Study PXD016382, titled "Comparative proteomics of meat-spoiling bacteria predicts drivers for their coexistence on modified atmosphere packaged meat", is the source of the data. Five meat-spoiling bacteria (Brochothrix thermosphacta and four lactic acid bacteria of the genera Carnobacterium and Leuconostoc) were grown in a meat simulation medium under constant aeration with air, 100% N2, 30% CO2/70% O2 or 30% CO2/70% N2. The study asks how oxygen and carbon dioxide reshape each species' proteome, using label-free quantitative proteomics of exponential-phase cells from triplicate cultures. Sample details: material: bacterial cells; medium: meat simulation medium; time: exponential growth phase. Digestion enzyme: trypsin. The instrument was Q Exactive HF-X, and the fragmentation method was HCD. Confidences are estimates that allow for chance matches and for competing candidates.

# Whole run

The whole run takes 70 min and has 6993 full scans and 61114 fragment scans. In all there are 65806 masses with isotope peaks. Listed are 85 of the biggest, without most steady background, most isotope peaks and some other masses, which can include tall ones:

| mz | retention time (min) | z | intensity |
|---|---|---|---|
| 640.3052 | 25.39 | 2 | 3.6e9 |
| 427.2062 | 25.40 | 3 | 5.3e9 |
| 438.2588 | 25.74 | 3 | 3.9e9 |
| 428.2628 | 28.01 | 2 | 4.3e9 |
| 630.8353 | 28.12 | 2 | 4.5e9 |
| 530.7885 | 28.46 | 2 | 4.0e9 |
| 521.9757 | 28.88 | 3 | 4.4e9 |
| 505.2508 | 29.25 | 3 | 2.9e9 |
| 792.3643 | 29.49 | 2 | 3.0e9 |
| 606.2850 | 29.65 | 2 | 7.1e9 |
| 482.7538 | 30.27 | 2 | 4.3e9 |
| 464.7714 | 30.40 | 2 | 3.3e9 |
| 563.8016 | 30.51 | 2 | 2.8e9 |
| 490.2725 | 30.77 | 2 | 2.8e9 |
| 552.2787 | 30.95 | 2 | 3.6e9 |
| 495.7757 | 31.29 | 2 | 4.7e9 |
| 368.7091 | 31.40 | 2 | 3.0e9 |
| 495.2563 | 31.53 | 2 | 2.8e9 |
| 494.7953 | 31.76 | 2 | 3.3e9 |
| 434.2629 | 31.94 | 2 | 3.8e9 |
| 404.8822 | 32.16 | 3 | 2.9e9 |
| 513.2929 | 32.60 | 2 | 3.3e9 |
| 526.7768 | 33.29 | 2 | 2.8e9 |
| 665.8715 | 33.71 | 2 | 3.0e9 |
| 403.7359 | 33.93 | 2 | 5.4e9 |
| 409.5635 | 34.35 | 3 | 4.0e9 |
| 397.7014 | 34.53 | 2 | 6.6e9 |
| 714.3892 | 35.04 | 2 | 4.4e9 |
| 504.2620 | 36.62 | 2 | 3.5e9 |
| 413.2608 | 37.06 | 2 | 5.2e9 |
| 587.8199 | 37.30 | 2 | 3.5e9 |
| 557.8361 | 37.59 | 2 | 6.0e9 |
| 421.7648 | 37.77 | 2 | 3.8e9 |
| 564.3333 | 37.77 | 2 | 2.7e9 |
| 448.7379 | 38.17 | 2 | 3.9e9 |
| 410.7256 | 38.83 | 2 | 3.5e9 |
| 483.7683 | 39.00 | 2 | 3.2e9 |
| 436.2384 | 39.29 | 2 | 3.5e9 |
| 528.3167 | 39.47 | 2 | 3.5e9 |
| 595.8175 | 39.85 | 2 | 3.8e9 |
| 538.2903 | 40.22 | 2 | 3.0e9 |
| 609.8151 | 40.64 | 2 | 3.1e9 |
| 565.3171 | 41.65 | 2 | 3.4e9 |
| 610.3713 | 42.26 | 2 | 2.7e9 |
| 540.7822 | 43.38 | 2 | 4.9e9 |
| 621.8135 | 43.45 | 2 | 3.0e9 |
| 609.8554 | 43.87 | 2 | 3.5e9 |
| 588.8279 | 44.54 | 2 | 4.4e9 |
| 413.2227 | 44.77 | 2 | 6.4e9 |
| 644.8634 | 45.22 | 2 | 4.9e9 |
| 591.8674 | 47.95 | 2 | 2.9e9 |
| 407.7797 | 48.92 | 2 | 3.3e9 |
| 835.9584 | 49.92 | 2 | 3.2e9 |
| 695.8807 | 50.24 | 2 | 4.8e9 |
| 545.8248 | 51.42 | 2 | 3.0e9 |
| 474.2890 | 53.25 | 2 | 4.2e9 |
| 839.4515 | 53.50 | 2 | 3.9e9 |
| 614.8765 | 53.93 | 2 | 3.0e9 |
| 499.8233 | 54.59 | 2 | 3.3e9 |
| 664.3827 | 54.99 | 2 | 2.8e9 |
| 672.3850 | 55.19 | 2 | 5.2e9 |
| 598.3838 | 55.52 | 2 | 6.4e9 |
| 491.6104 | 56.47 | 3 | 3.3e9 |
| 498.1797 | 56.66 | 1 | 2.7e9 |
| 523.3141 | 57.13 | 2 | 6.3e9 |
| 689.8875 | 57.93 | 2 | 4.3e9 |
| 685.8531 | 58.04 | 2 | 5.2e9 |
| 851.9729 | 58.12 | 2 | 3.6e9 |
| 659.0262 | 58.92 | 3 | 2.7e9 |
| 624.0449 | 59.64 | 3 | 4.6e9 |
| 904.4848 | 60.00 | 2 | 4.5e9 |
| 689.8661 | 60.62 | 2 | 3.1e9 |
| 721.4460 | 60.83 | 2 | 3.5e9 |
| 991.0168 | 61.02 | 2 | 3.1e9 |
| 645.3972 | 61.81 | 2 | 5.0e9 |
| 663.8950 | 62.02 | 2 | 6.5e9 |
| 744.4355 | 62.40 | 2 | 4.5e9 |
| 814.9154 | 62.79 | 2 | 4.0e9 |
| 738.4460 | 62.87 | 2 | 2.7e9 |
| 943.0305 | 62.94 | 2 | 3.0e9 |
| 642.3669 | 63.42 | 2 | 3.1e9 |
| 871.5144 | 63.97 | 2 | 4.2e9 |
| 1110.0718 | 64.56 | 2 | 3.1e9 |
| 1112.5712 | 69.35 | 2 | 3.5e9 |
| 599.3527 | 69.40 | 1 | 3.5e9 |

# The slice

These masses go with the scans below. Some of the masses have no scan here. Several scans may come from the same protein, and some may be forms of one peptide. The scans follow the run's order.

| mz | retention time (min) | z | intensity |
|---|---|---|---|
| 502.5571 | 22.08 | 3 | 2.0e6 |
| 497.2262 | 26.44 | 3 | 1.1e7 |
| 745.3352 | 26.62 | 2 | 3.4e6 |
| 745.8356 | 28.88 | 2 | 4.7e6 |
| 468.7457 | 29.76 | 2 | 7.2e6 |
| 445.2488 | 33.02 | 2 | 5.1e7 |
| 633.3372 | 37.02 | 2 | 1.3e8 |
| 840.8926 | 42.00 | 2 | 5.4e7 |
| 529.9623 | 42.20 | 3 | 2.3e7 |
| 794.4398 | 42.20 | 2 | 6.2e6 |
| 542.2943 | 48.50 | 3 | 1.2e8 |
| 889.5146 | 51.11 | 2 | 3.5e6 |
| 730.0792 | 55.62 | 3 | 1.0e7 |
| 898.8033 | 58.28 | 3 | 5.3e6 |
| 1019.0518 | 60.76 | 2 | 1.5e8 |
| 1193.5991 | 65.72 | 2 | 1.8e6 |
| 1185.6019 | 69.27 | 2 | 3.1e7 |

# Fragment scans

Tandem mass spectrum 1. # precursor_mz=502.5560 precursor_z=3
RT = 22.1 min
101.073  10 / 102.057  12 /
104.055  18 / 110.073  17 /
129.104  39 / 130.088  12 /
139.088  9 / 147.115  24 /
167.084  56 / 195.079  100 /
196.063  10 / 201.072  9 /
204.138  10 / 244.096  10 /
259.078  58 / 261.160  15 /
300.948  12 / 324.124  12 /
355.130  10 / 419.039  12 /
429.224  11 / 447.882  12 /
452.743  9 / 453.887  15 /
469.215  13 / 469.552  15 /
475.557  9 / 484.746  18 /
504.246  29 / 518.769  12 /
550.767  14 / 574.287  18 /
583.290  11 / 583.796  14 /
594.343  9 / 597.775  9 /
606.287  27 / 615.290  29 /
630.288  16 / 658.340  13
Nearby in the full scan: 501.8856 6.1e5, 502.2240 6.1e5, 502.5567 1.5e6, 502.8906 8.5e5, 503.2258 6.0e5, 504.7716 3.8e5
Fragment matches: 101.073 = immonium Q, 102.057 = a1, 104.055 = immonium M, 110.073 = immonium H, 129.104 = y1-H2O, 130.088 = y1-NH3, 147.115 = y1, 259.078 = b2-H2O, 261.160 = y2, 429.224 = y7^2+, 484.746 = y8-NH3^2+, 518.769 = y9-CH4SO^2+, 550.767 = y9^2+, 583.290 = y10-CH4SO^2+, 583.796 = y10-CH4SO^2+ isotope, 594.343 = y5-CH4SO, 606.287 = y10-H2O^2+, 615.290 = y10^2+, 658.340 = y5
Peptide call: EM[Oxidation]EDQAQHM[Oxidation]LNK 0.99
Source protein: Aspartate-semialdehyde dehydrogenase (asd, A0AAW8R7L7)

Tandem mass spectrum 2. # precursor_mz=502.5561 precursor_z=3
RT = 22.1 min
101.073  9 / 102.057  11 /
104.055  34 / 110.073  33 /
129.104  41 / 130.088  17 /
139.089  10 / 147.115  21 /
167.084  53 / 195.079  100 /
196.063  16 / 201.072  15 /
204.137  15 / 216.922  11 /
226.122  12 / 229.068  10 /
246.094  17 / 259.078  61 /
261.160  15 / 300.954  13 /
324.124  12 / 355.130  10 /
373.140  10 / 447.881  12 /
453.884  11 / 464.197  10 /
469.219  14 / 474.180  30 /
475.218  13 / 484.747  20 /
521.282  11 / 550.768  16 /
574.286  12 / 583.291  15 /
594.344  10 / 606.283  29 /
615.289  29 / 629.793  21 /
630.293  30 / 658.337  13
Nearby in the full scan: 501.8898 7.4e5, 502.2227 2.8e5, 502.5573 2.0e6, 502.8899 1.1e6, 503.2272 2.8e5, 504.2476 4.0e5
Same precursor as scan 1 and at about the same time. Shared peaks include that scan's y1, y2, y5, y9^2+ and y10^2+.
Fragment matches: 101.073 = immonium Q, 102.057 = a1, 104.055 = immonium M, 110.073 = immonium H, 129.104 = y1-H2O, 130.088 = y1-NH3, 147.115 = y1, 259.078 = b2-H2O, 261.160 = y2, 355.130 = int(EDQ-H2O), 373.140 = int(EDQ), 484.747 = y8-NH3^2+, 521.282 = y4, 550.768 = y9^2+, 583.291 = y10-CH4SO^2+, 594.344 = y5-CH4SO, 606.283 = y10-H2O^2+, 615.289 = y10^2+, 658.337 = y5
Peptide call: EM[Oxidation]EDQAQHM[Oxidation]LNK 0.99
Source protein: Aspartate-semialdehyde dehydrogenase (asd, A0AAW8R7L7)

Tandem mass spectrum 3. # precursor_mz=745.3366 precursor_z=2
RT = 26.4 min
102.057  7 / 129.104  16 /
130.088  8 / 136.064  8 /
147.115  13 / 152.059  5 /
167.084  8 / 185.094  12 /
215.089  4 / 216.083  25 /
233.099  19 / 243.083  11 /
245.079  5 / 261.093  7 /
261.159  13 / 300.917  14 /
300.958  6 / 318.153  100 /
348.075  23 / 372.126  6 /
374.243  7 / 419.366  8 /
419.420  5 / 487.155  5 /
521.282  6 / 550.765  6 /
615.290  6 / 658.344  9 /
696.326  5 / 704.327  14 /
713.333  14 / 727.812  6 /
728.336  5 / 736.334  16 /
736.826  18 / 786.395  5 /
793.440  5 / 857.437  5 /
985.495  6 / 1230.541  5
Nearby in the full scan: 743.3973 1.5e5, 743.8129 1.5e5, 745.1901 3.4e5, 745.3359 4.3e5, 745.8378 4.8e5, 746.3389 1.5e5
Relative to scan 1, the neutral mass is about 15.99 Da lighter. Shared peaks include that scan's y1, y2, y5, y9^2+ and y10^2+.
Fragment matches: 102.057 = a1, 129.104 = y1-H2O, 130.088 = y1-NH3, 147.115 = y1, 233.099 = a2, 243.083 = b2-H2O, 261.093 = b2, 261.159 = y2, 372.126 = b3-H2O, 374.243 = y3, 487.155 = b4-H2O, 521.282 = y4, 550.765 = y9^2+, 615.290 = y10^2+, 658.344 = y5, 713.333 = prec-CH4SO^2+, 736.334 = prec-H2O^2+, 736.826 = prec-NH3^2+, 786.395 = y6, 793.440 = y7-CH4SO, 857.437 = y7, 985.495 = y8
Peptide call: EMEDQAQHM[Oxidation]LNK 0.99
Source protein: Aspartate-semialdehyde dehydrogenase (asd, A0AAW8R7L7)

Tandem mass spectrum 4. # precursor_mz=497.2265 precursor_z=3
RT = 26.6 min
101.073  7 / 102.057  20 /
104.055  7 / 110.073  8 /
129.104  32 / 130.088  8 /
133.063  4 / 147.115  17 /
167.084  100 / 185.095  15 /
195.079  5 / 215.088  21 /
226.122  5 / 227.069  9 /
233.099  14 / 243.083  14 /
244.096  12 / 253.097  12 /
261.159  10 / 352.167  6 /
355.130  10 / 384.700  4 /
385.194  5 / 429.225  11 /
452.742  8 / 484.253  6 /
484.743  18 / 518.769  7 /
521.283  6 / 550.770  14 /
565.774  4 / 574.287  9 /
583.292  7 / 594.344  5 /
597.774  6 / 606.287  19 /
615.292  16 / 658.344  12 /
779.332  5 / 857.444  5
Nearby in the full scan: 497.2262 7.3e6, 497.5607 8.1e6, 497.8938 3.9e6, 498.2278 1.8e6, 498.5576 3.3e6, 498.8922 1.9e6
The same neutral mass as scan 3, at another charge and at about the same time. Recurring here: scan 3's y1, y2, y4, y5, y7, y9^2+ and y10^2+.
Fragment matches: 101.073 = immonium Q, 102.057 = a1, 104.055 = immonium M, 110.073 = immonium H, 129.104 = y1-H2O, 130.088 = y1-NH3, 147.115 = y1, 233.099 = a2, 243.083 = b2-H2O, 244.096 = int(DQ), 261.159 = y2, 385.194 = y6-NH3^2+, 429.225 = y7^2+, 484.743 = y8-NH3^2+, 518.769 = y9-CH4SO^2+, 521.283 = y4, 550.770 = y9^2+, 583.292 = y10-CH4SO^2+, 594.344 = y5-CH4SO, 606.287 = y10-H2O^2+, 615.292 = y10^2+, 658.344 = y5, 857.444 = y7
Peptide call: EMEDQAQHM[Oxidation]LNK 0.99
Source protein: Aspartate-semialdehyde dehydrogenase (asd, A0AAW8R7L7)

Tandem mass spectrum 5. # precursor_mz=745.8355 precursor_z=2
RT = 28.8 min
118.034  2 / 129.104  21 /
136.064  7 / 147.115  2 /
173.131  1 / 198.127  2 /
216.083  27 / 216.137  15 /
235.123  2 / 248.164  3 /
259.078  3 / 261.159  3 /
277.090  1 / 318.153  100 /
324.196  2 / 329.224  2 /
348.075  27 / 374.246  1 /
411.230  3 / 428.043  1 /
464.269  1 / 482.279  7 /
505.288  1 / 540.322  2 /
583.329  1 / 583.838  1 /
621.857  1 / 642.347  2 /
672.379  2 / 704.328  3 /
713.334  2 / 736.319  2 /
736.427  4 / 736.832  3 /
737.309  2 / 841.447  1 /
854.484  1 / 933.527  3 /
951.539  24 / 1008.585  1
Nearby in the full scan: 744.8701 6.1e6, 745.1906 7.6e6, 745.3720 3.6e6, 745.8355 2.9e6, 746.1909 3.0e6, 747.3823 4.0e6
Fragment matches: 129.104 = y1-H2O, 147.115 = y1, 259.078 = b2-H2O, 261.159 = y2, 277.090 = b2, 374.246 = y3, 505.288 = y4, 642.347 = y5, 713.334 = prec-CH4SO^2+, 841.447 = y7
Peptide call: EM[Oxidation]EDQAQHMLNK with an M+1 precursor 0.90
Source protein: Aspartate-semialdehyde dehydrogenase (asd, A0AAW8R7L7)

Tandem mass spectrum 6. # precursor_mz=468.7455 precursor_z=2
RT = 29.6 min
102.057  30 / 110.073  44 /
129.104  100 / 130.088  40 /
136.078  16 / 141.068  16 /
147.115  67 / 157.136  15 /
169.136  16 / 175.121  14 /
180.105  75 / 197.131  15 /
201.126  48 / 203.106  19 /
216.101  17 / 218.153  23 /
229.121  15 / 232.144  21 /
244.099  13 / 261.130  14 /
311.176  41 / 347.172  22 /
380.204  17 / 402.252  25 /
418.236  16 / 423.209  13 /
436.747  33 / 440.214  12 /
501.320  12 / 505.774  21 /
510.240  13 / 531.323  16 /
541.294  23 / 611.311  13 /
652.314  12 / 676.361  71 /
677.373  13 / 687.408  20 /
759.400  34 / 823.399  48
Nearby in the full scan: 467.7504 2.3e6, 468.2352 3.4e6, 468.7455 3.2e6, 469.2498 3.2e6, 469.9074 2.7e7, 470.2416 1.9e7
Fragment matches: 130.088 = y1-NH3, 147.115 = y1, 261.130 = b2, 676.361 = y6, 823.399 = y7
Peptide call: IM[Oxidation]ADETIK 0.90
Source protein: Aspartate-semialdehyde dehydrogenase (asd, A0AAW8R7L7)

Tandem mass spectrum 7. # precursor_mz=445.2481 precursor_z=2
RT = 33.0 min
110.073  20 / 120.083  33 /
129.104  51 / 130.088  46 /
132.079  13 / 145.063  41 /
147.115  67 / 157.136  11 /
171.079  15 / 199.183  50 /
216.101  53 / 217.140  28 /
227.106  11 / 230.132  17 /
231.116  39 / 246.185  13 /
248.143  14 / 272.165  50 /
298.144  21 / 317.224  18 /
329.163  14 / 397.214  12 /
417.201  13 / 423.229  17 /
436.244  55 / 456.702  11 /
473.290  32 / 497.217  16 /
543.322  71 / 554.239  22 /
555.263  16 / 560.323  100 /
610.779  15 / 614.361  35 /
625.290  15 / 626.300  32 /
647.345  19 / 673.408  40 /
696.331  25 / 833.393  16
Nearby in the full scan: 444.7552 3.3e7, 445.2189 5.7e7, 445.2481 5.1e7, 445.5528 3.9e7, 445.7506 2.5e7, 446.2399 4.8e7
Fragment matches: 120.083 = immonium F, 129.104 = y1-H2O, 130.088 = y1-NH3, 147.115 = y1, 246.185 = y2, 248.143 = a2, 272.165 = y5^2+, 298.144 = int(APE), 317.224 = y3, 329.163 = b3-H2O, 397.214 = int(PEAV), 436.244 = prec-H2O^2+, 543.322 = y5, 555.263 = b5-H2O, 614.361 = y6, 626.300 = b6-H2O
Peptide call: QFAPEAVK 0.99
Source protein: Aspartate-semialdehyde dehydrogenase (asd, A0AAW8R7L7)

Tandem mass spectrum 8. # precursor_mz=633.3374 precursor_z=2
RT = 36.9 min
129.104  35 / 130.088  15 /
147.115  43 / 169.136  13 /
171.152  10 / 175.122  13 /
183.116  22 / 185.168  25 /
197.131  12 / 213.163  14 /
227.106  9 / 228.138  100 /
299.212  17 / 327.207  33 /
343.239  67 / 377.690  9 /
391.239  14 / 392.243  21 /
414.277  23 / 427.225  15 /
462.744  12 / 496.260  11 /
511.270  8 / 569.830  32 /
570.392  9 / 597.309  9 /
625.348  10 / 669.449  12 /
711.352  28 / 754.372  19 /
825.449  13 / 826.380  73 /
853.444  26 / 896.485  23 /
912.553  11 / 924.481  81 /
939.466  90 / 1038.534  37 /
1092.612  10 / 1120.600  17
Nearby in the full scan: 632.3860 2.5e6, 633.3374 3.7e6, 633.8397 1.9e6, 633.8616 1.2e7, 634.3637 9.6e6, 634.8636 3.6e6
Fragment matches: 175.122 = y1, 228.138 = b3, 299.212 = a4, 327.207 = b4, 496.260 = y4, 597.309 = y5, 711.352 = y6, 826.380 = y7, 939.466 = y8, 1038.534 = y9
Peptide call: GAVVIDNTSAYR 0.99
Source protein: Aspartate-semialdehyde dehydrogenase (asd, A0AAW8R7L7)

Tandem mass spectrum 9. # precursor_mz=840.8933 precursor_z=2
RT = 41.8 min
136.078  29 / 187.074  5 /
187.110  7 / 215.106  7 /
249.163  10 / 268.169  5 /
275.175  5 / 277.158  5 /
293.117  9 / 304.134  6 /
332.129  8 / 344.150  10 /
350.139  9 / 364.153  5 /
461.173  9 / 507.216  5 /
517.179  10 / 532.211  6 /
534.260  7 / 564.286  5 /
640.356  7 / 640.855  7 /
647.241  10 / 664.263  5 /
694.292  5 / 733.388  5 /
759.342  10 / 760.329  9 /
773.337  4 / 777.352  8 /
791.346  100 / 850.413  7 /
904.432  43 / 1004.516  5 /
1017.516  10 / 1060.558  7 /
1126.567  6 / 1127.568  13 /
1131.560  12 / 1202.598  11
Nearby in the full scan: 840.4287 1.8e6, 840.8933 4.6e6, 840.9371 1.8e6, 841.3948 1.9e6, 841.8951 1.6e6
Fragment matches: 136.078 = immonium Y, 187.074 = b2, 275.175 = y2, 293.117 = int(YE), 332.129 = b3-H2O, 350.139 = b3, 364.153 = int(YEA), 461.173 = b4-H2O, 517.179 = int(PC[Carbamidomethyl]SGD), 532.211 = b5-H2O, 534.260 = y5, 647.241 = b6-NH3, 664.263 = b6, 694.292 = y6, 759.342 = b7-H2O, 760.329 = b7-NH3, 773.337 = y7-H2O, 777.352 = b7, 791.346 = y7, 904.432 = y8, 1017.516 = y9, 1131.560 = y10, 1202.598 = y11
Peptide call: EGYEANILPC[Carbamidomethyl]SGDQK 0.99
Source protein: Aspartate-semialdehyde dehydrogenase (asd, A0AAW8R7L7)

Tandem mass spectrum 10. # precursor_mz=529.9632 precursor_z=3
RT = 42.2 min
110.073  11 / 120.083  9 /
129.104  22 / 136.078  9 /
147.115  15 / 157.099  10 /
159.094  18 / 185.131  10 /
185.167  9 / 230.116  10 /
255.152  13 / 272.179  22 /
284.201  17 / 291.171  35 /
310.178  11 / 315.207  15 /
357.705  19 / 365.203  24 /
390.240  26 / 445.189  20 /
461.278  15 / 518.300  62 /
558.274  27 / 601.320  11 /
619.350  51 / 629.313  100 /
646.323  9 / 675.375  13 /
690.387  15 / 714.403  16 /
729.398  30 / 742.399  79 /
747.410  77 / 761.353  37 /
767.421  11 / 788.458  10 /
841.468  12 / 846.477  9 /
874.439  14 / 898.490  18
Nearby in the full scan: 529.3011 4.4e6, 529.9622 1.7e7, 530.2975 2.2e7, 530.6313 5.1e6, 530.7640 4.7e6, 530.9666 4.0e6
Fragment matches: 110.073 = immonium H, 129.104 = y1-H2O, 136.078 = immonium Y, 147.115 = y1, 157.099 = int(VG), 185.131 = int(IA), 230.116 = int(GAT), 284.201 = int(AIV), 291.171 = y3, 310.178 = y7^2+, 365.203 = y9-H2O^2+, 390.240 = y4, 445.189 = b4, 461.278 = y5, 518.300 = y6, 558.274 = b5, 601.320 = a6, 619.350 = y7, 629.313 = b6, 690.387 = y8, 714.403 = a7, 729.398 = y9-H2O, 742.399 = b7, 747.410 = y9, 841.468 = b8, 846.477 = y10, 898.490 = b9
Peptide call: SGYHIAIVGATGAVGSK 0.99
Source protein: Aspartate-semialdehyde dehydrogenase (asd, A0AAW8R7L7)

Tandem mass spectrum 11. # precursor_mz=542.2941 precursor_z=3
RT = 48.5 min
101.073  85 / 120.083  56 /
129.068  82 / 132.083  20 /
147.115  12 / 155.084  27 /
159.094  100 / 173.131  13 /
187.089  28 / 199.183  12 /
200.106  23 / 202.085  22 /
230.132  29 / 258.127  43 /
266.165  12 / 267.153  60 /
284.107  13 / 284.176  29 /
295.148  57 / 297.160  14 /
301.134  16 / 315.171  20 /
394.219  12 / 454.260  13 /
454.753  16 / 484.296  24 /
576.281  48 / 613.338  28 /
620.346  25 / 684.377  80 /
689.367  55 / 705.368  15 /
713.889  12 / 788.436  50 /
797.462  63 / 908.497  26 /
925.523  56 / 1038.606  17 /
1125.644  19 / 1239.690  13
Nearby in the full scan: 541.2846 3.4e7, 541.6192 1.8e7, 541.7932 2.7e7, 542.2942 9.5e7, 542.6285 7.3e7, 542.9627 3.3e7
Fragment matches: 101.073 = a2, 129.068 = b2, 147.115 = y1, 159.094 = immonium W, 200.106 = b3, 202.085 = int(NS), 230.132 = int(AW-CO), 258.127 = int(AW), 266.165 = y2-H2O, 267.153 = y2-NH3, 284.176 = y2, 297.160 = int(NSI-H2O), 301.134 = int(WN), 315.171 = int(NSI), 454.260 = y8-H2O^2+, 454.753 = y8-NH3^2+, 484.296 = y4, 613.338 = y5, 620.346 = y11^2+, 684.377 = y6, 797.462 = y7, 908.497 = y8-NH3, 925.523 = y8, 1038.606 = y9, 1125.644 = y10, 1239.690 = y11
Peptide call: GAAWNSIQIAESLHK 0.99
Source protein: Aspartate-semialdehyde dehydrogenase (asd, A0AAW8R7L7)
Probably mixed in: FFVLGNETR, 2+, precursor 541.79. Ions: 295.148 = b2, 394.219 = b3, 576.281 = y5, 689.367 = y6, 788.436 = y7

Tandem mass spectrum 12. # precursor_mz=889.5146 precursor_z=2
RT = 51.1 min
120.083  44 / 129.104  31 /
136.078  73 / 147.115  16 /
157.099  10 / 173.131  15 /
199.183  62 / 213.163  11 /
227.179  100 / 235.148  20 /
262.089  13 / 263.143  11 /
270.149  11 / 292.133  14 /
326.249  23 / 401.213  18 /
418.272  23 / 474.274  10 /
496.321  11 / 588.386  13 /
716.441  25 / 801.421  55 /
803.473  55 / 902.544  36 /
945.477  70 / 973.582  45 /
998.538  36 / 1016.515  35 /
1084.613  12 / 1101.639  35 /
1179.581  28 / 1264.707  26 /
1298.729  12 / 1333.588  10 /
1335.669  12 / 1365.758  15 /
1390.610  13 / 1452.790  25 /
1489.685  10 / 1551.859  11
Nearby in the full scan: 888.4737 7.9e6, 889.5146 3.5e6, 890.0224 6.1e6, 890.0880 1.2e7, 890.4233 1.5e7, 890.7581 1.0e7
Fragment matches: 129.104 = y1-H2O, 136.078 = immonium Y, 147.115 = y1, 199.183 = a2, 213.163 = int(IV), 227.179 = b2, 292.133 = int(YQ), 326.249 = b3, 418.272 = y4, 496.321 = b5-H2O, 716.441 = y8, 803.473 = y9, 902.544 = y10, 973.582 = y11, 1084.613 = y12-NH3, 1101.639 = y12, 1264.707 = y13, 1365.758 = y14, 1452.790 = y15, 1551.859 = y16
Peptide call: IIVSTYQAVSGAGISAIK 0.90
Source protein: Aspartate-semialdehyde dehydrogenase (asd, A0AAW8R7L7)
Probably mixed in: GVFNEEDEHYLGVYAGSPTEEGLR, 3+, precursor 890.09. Ions: 157.099 = b2, 474.274 = y4, 801.421 = y7, 945.477 = y9, 1016.515 = y10, 1179.581 = y11, 1333.588 = b11, 1335.669 = y13, 1390.610 = b12, 1489.685 = b13

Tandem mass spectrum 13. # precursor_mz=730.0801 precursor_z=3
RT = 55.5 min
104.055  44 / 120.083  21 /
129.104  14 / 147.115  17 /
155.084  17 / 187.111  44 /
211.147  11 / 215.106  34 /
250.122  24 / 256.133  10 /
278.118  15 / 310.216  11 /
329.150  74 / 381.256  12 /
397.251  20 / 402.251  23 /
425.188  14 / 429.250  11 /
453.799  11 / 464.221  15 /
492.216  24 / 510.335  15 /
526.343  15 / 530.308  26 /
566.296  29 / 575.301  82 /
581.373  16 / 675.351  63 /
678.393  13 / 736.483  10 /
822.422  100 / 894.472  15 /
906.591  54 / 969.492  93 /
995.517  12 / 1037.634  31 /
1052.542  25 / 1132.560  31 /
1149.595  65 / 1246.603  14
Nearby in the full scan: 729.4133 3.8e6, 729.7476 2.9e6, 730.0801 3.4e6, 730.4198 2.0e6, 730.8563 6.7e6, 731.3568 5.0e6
Fragment matches: none
Peptide call: no confident match

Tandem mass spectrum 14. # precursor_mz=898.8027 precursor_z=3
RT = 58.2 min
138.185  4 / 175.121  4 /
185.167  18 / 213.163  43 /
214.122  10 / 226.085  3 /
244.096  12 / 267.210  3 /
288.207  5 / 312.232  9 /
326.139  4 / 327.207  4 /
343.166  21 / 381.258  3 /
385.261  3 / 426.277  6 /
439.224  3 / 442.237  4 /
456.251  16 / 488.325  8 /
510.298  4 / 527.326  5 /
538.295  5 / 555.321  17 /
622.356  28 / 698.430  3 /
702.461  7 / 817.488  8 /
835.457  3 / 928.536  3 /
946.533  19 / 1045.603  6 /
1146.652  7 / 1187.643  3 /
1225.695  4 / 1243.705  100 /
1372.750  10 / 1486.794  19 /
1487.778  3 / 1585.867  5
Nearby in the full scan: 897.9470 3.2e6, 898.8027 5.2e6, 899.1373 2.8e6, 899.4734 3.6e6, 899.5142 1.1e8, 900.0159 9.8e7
Fragment matches: 175.121 = y1, 288.207 = y2, 385.261 = y3, 698.430 = y6, 835.457 = b8, 928.536 = y8, 1187.643 = y10
Peptide call: THQGIIANPNC[Carbamidomethyl]STIQMMVALEPIR 0.90
Source protein: Aspartate-semialdehyde dehydrogenase (asd, A0AAW8R7L7)
Probably mixed in: VLVNEPTVEDTISILR, 2+, precursor 899.51. Ions: 213.163 = b2, 312.232 = b3, 426.277 = b4, 488.325 = y4, 555.321 = b5, 702.461 = y6, 817.488 = y7, 946.533 = y8, 1045.603 = y9, 1146.652 = y10, 1243.705 = y11, 1372.750 = y12, 1486.794 = y13, 1585.867 = y14

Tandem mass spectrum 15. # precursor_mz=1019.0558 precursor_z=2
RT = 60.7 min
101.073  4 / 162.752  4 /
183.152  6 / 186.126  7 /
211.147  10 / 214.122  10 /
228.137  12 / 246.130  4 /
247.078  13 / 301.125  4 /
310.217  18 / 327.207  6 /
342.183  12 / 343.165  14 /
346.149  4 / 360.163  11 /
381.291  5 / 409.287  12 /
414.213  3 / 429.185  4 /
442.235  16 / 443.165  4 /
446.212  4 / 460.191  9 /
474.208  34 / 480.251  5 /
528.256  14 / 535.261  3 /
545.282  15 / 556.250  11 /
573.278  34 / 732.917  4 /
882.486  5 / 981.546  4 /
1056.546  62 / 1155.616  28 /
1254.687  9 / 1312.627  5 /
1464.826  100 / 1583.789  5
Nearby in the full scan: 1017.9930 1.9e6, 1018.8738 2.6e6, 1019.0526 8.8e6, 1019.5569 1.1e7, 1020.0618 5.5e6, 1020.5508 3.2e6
Fragment matches: 183.152 = int(PL-CO), 186.126 = int(NV-CO), 211.147 = int(PL), 214.122 = int(NV), 228.137 = int(LN), 247.078 = b2, 310.217 = int(VPL), 327.207 = int(LNV), 343.165 = int(DLN), 360.163 = b3, 409.287 = int(VPLV), 442.235 = int(DLNV), 446.212 = a4, 474.208 = b4, 545.282 = a5, 556.250 = b5-NH3, 573.278 = b5, 732.917 = y13^2+, 882.486 = b8, 1056.546 = y9, 1155.616 = y10, 1254.687 = y11, 1464.826 = y13
Peptide call: MDLNVPLVVPEVNEEALR 0.90
Source protein: Aspartate-semialdehyde dehydrogenase (asd, A0AAW8R7L7)

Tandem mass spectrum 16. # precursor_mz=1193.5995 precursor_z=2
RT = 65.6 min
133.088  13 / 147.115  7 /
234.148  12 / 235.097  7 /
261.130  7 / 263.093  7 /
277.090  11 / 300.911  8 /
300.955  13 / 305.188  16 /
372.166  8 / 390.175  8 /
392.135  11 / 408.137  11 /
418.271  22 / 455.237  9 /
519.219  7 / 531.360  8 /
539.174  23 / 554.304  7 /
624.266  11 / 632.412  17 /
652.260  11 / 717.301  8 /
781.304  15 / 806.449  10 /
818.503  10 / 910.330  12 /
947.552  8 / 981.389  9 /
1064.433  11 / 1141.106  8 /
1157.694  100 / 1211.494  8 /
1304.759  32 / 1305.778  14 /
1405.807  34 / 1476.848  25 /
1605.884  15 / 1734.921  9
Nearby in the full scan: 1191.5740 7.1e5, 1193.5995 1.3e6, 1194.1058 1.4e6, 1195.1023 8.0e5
Fragment matches: 147.115 = y1, 234.148 = y2, 235.097 = a2, 261.130 = int(M[Oxidation]L), 263.093 = b2, 277.090 = int(EM[Oxidation]), 305.188 = y3, 372.166 = int(EM[Oxidation]L-H2O), 390.175 = int(EM[Oxidation]L), 392.135 = b3, 418.271 = y4, 519.219 = int(EM[Oxidation]LE), 531.360 = y5, 539.174 = b4, 624.266 = a5, 632.412 = y6, 652.260 = b5, 717.301 = b6-CH4SO, 781.304 = b6, 818.503 = y8, 947.552 = y9, 981.389 = b8, 1064.433 = b9-H2O, 1157.694 = y11, 1211.494 = b10-H2O, 1304.759 = y12, 1405.807 = y13, 1476.848 = y14, 1605.884 = y15, 1734.921 = y16
Peptide call: MMEM[Oxidation]LEEATFPIESVTLLASK 0.95
Source protein: Aspartate-semialdehyde dehydrogenase (asd, A0AAW8R7L7)

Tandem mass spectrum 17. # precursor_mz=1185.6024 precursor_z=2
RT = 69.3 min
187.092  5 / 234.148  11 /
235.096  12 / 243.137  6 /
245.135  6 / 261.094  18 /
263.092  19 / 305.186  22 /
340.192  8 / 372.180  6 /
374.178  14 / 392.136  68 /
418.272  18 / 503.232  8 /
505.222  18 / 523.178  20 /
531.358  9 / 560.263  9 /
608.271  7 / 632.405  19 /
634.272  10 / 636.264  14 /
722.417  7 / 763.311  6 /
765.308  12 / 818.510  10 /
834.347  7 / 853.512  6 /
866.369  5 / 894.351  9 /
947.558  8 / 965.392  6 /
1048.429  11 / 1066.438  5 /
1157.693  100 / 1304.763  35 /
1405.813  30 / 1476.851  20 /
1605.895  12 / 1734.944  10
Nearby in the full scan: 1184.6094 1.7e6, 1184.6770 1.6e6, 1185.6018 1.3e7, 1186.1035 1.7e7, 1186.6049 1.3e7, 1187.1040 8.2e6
Relative to scan 16, this peptide measures about 15.99 Da lighter. The peaks in common include scan 16's y8, y9, y11, y12, y13, y14, y15 and y16. Moved by the same mass: scan 16's b4 to 523.178, b5 to 636.264, b6 to 765.308, b8 to 965.392.
Fragment matches: 234.148 = y2, 235.096 = a2, 243.137 = int(LE), 245.135 = int(ML), 261.094 = int(ME), 263.092 = b2, 305.186 = y3, 340.192 = int(PIE), 372.180 = int(LEE), 374.178 = int(EML), 392.136 = b3, 418.272 = y4, 505.222 = int(MEML), 523.178 = b4, 531.358 = y5, 608.271 = a5, 632.405 = y6, 636.264 = b5, 765.308 = b6, 818.510 = y8, 894.351 = b7, 947.558 = y9, 965.392 = b8, 1048.429 = b9-H2O, 1066.438 = b9, 1157.693 = y11, 1304.763 = y12, 1405.813 = y13, 1476.851 = y14, 1605.895 = y15, 1734.944 = y16
Peptide call: MMEMLEEATFPIESVTLLASK 0.99
Source protein: Aspartate-semialdehyde dehydrogenase (asd, A0AAW8R7L7)

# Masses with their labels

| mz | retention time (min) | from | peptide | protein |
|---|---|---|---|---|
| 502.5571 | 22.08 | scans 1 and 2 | EM[Oxidation]EDQAQHM[Oxidation]LNK | asd |
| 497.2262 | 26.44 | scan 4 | EMEDQAQHM[Oxidation]LNK | asd |
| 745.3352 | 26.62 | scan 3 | EMEDQAQHM[Oxidation]LNK | asd |
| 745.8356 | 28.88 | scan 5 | EM[Oxidation]EDQAQHMLNK with an M+1 precursor | asd |
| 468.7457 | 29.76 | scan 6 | IM[Oxidation]ADETIK | asd |
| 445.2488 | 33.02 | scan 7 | QFAPEAVK | asd |
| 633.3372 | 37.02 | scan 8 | GAVVIDNTSAYR | asd |
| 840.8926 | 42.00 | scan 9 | EGYEANILPC[Carbamidomethyl]SGDQK | asd |
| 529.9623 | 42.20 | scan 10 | SGYHIAIVGATGAVGSK | asd |
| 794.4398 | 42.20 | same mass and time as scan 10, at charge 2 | SGYHIAIVGATGAVGSK | asd |
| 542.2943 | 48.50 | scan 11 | GAAWNSIQIAESLHK | asd |
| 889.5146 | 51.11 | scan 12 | IIVSTYQAVSGAGISAIK | asd |
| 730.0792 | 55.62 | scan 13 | unknown | - |
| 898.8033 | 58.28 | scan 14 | THQGIIANPNC[Carbamidomethyl]STIQMMVALEPIR | asd |
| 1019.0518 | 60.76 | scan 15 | MDLNVPLVVPEVNEEALR | asd |
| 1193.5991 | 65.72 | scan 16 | MMEM[Oxidation]LEEATFPIESVTLLASK | asd |
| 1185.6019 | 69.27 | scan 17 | MMEMLEEATFPIESVTLLASK | asd |

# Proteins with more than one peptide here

- Scans 1, 2, 3, 4, 5, 6, 7, 8, 9, 10, 11, 12, 14, 15, 16 and 17: 11 peptides of Aspartate-semialdehyde dehydrogenase (asd, A0AAW8R7L7). These scans cover residues 2-39, 80-87, 89-142, 150-194, 228-235 and 327-341 of its 347 residues.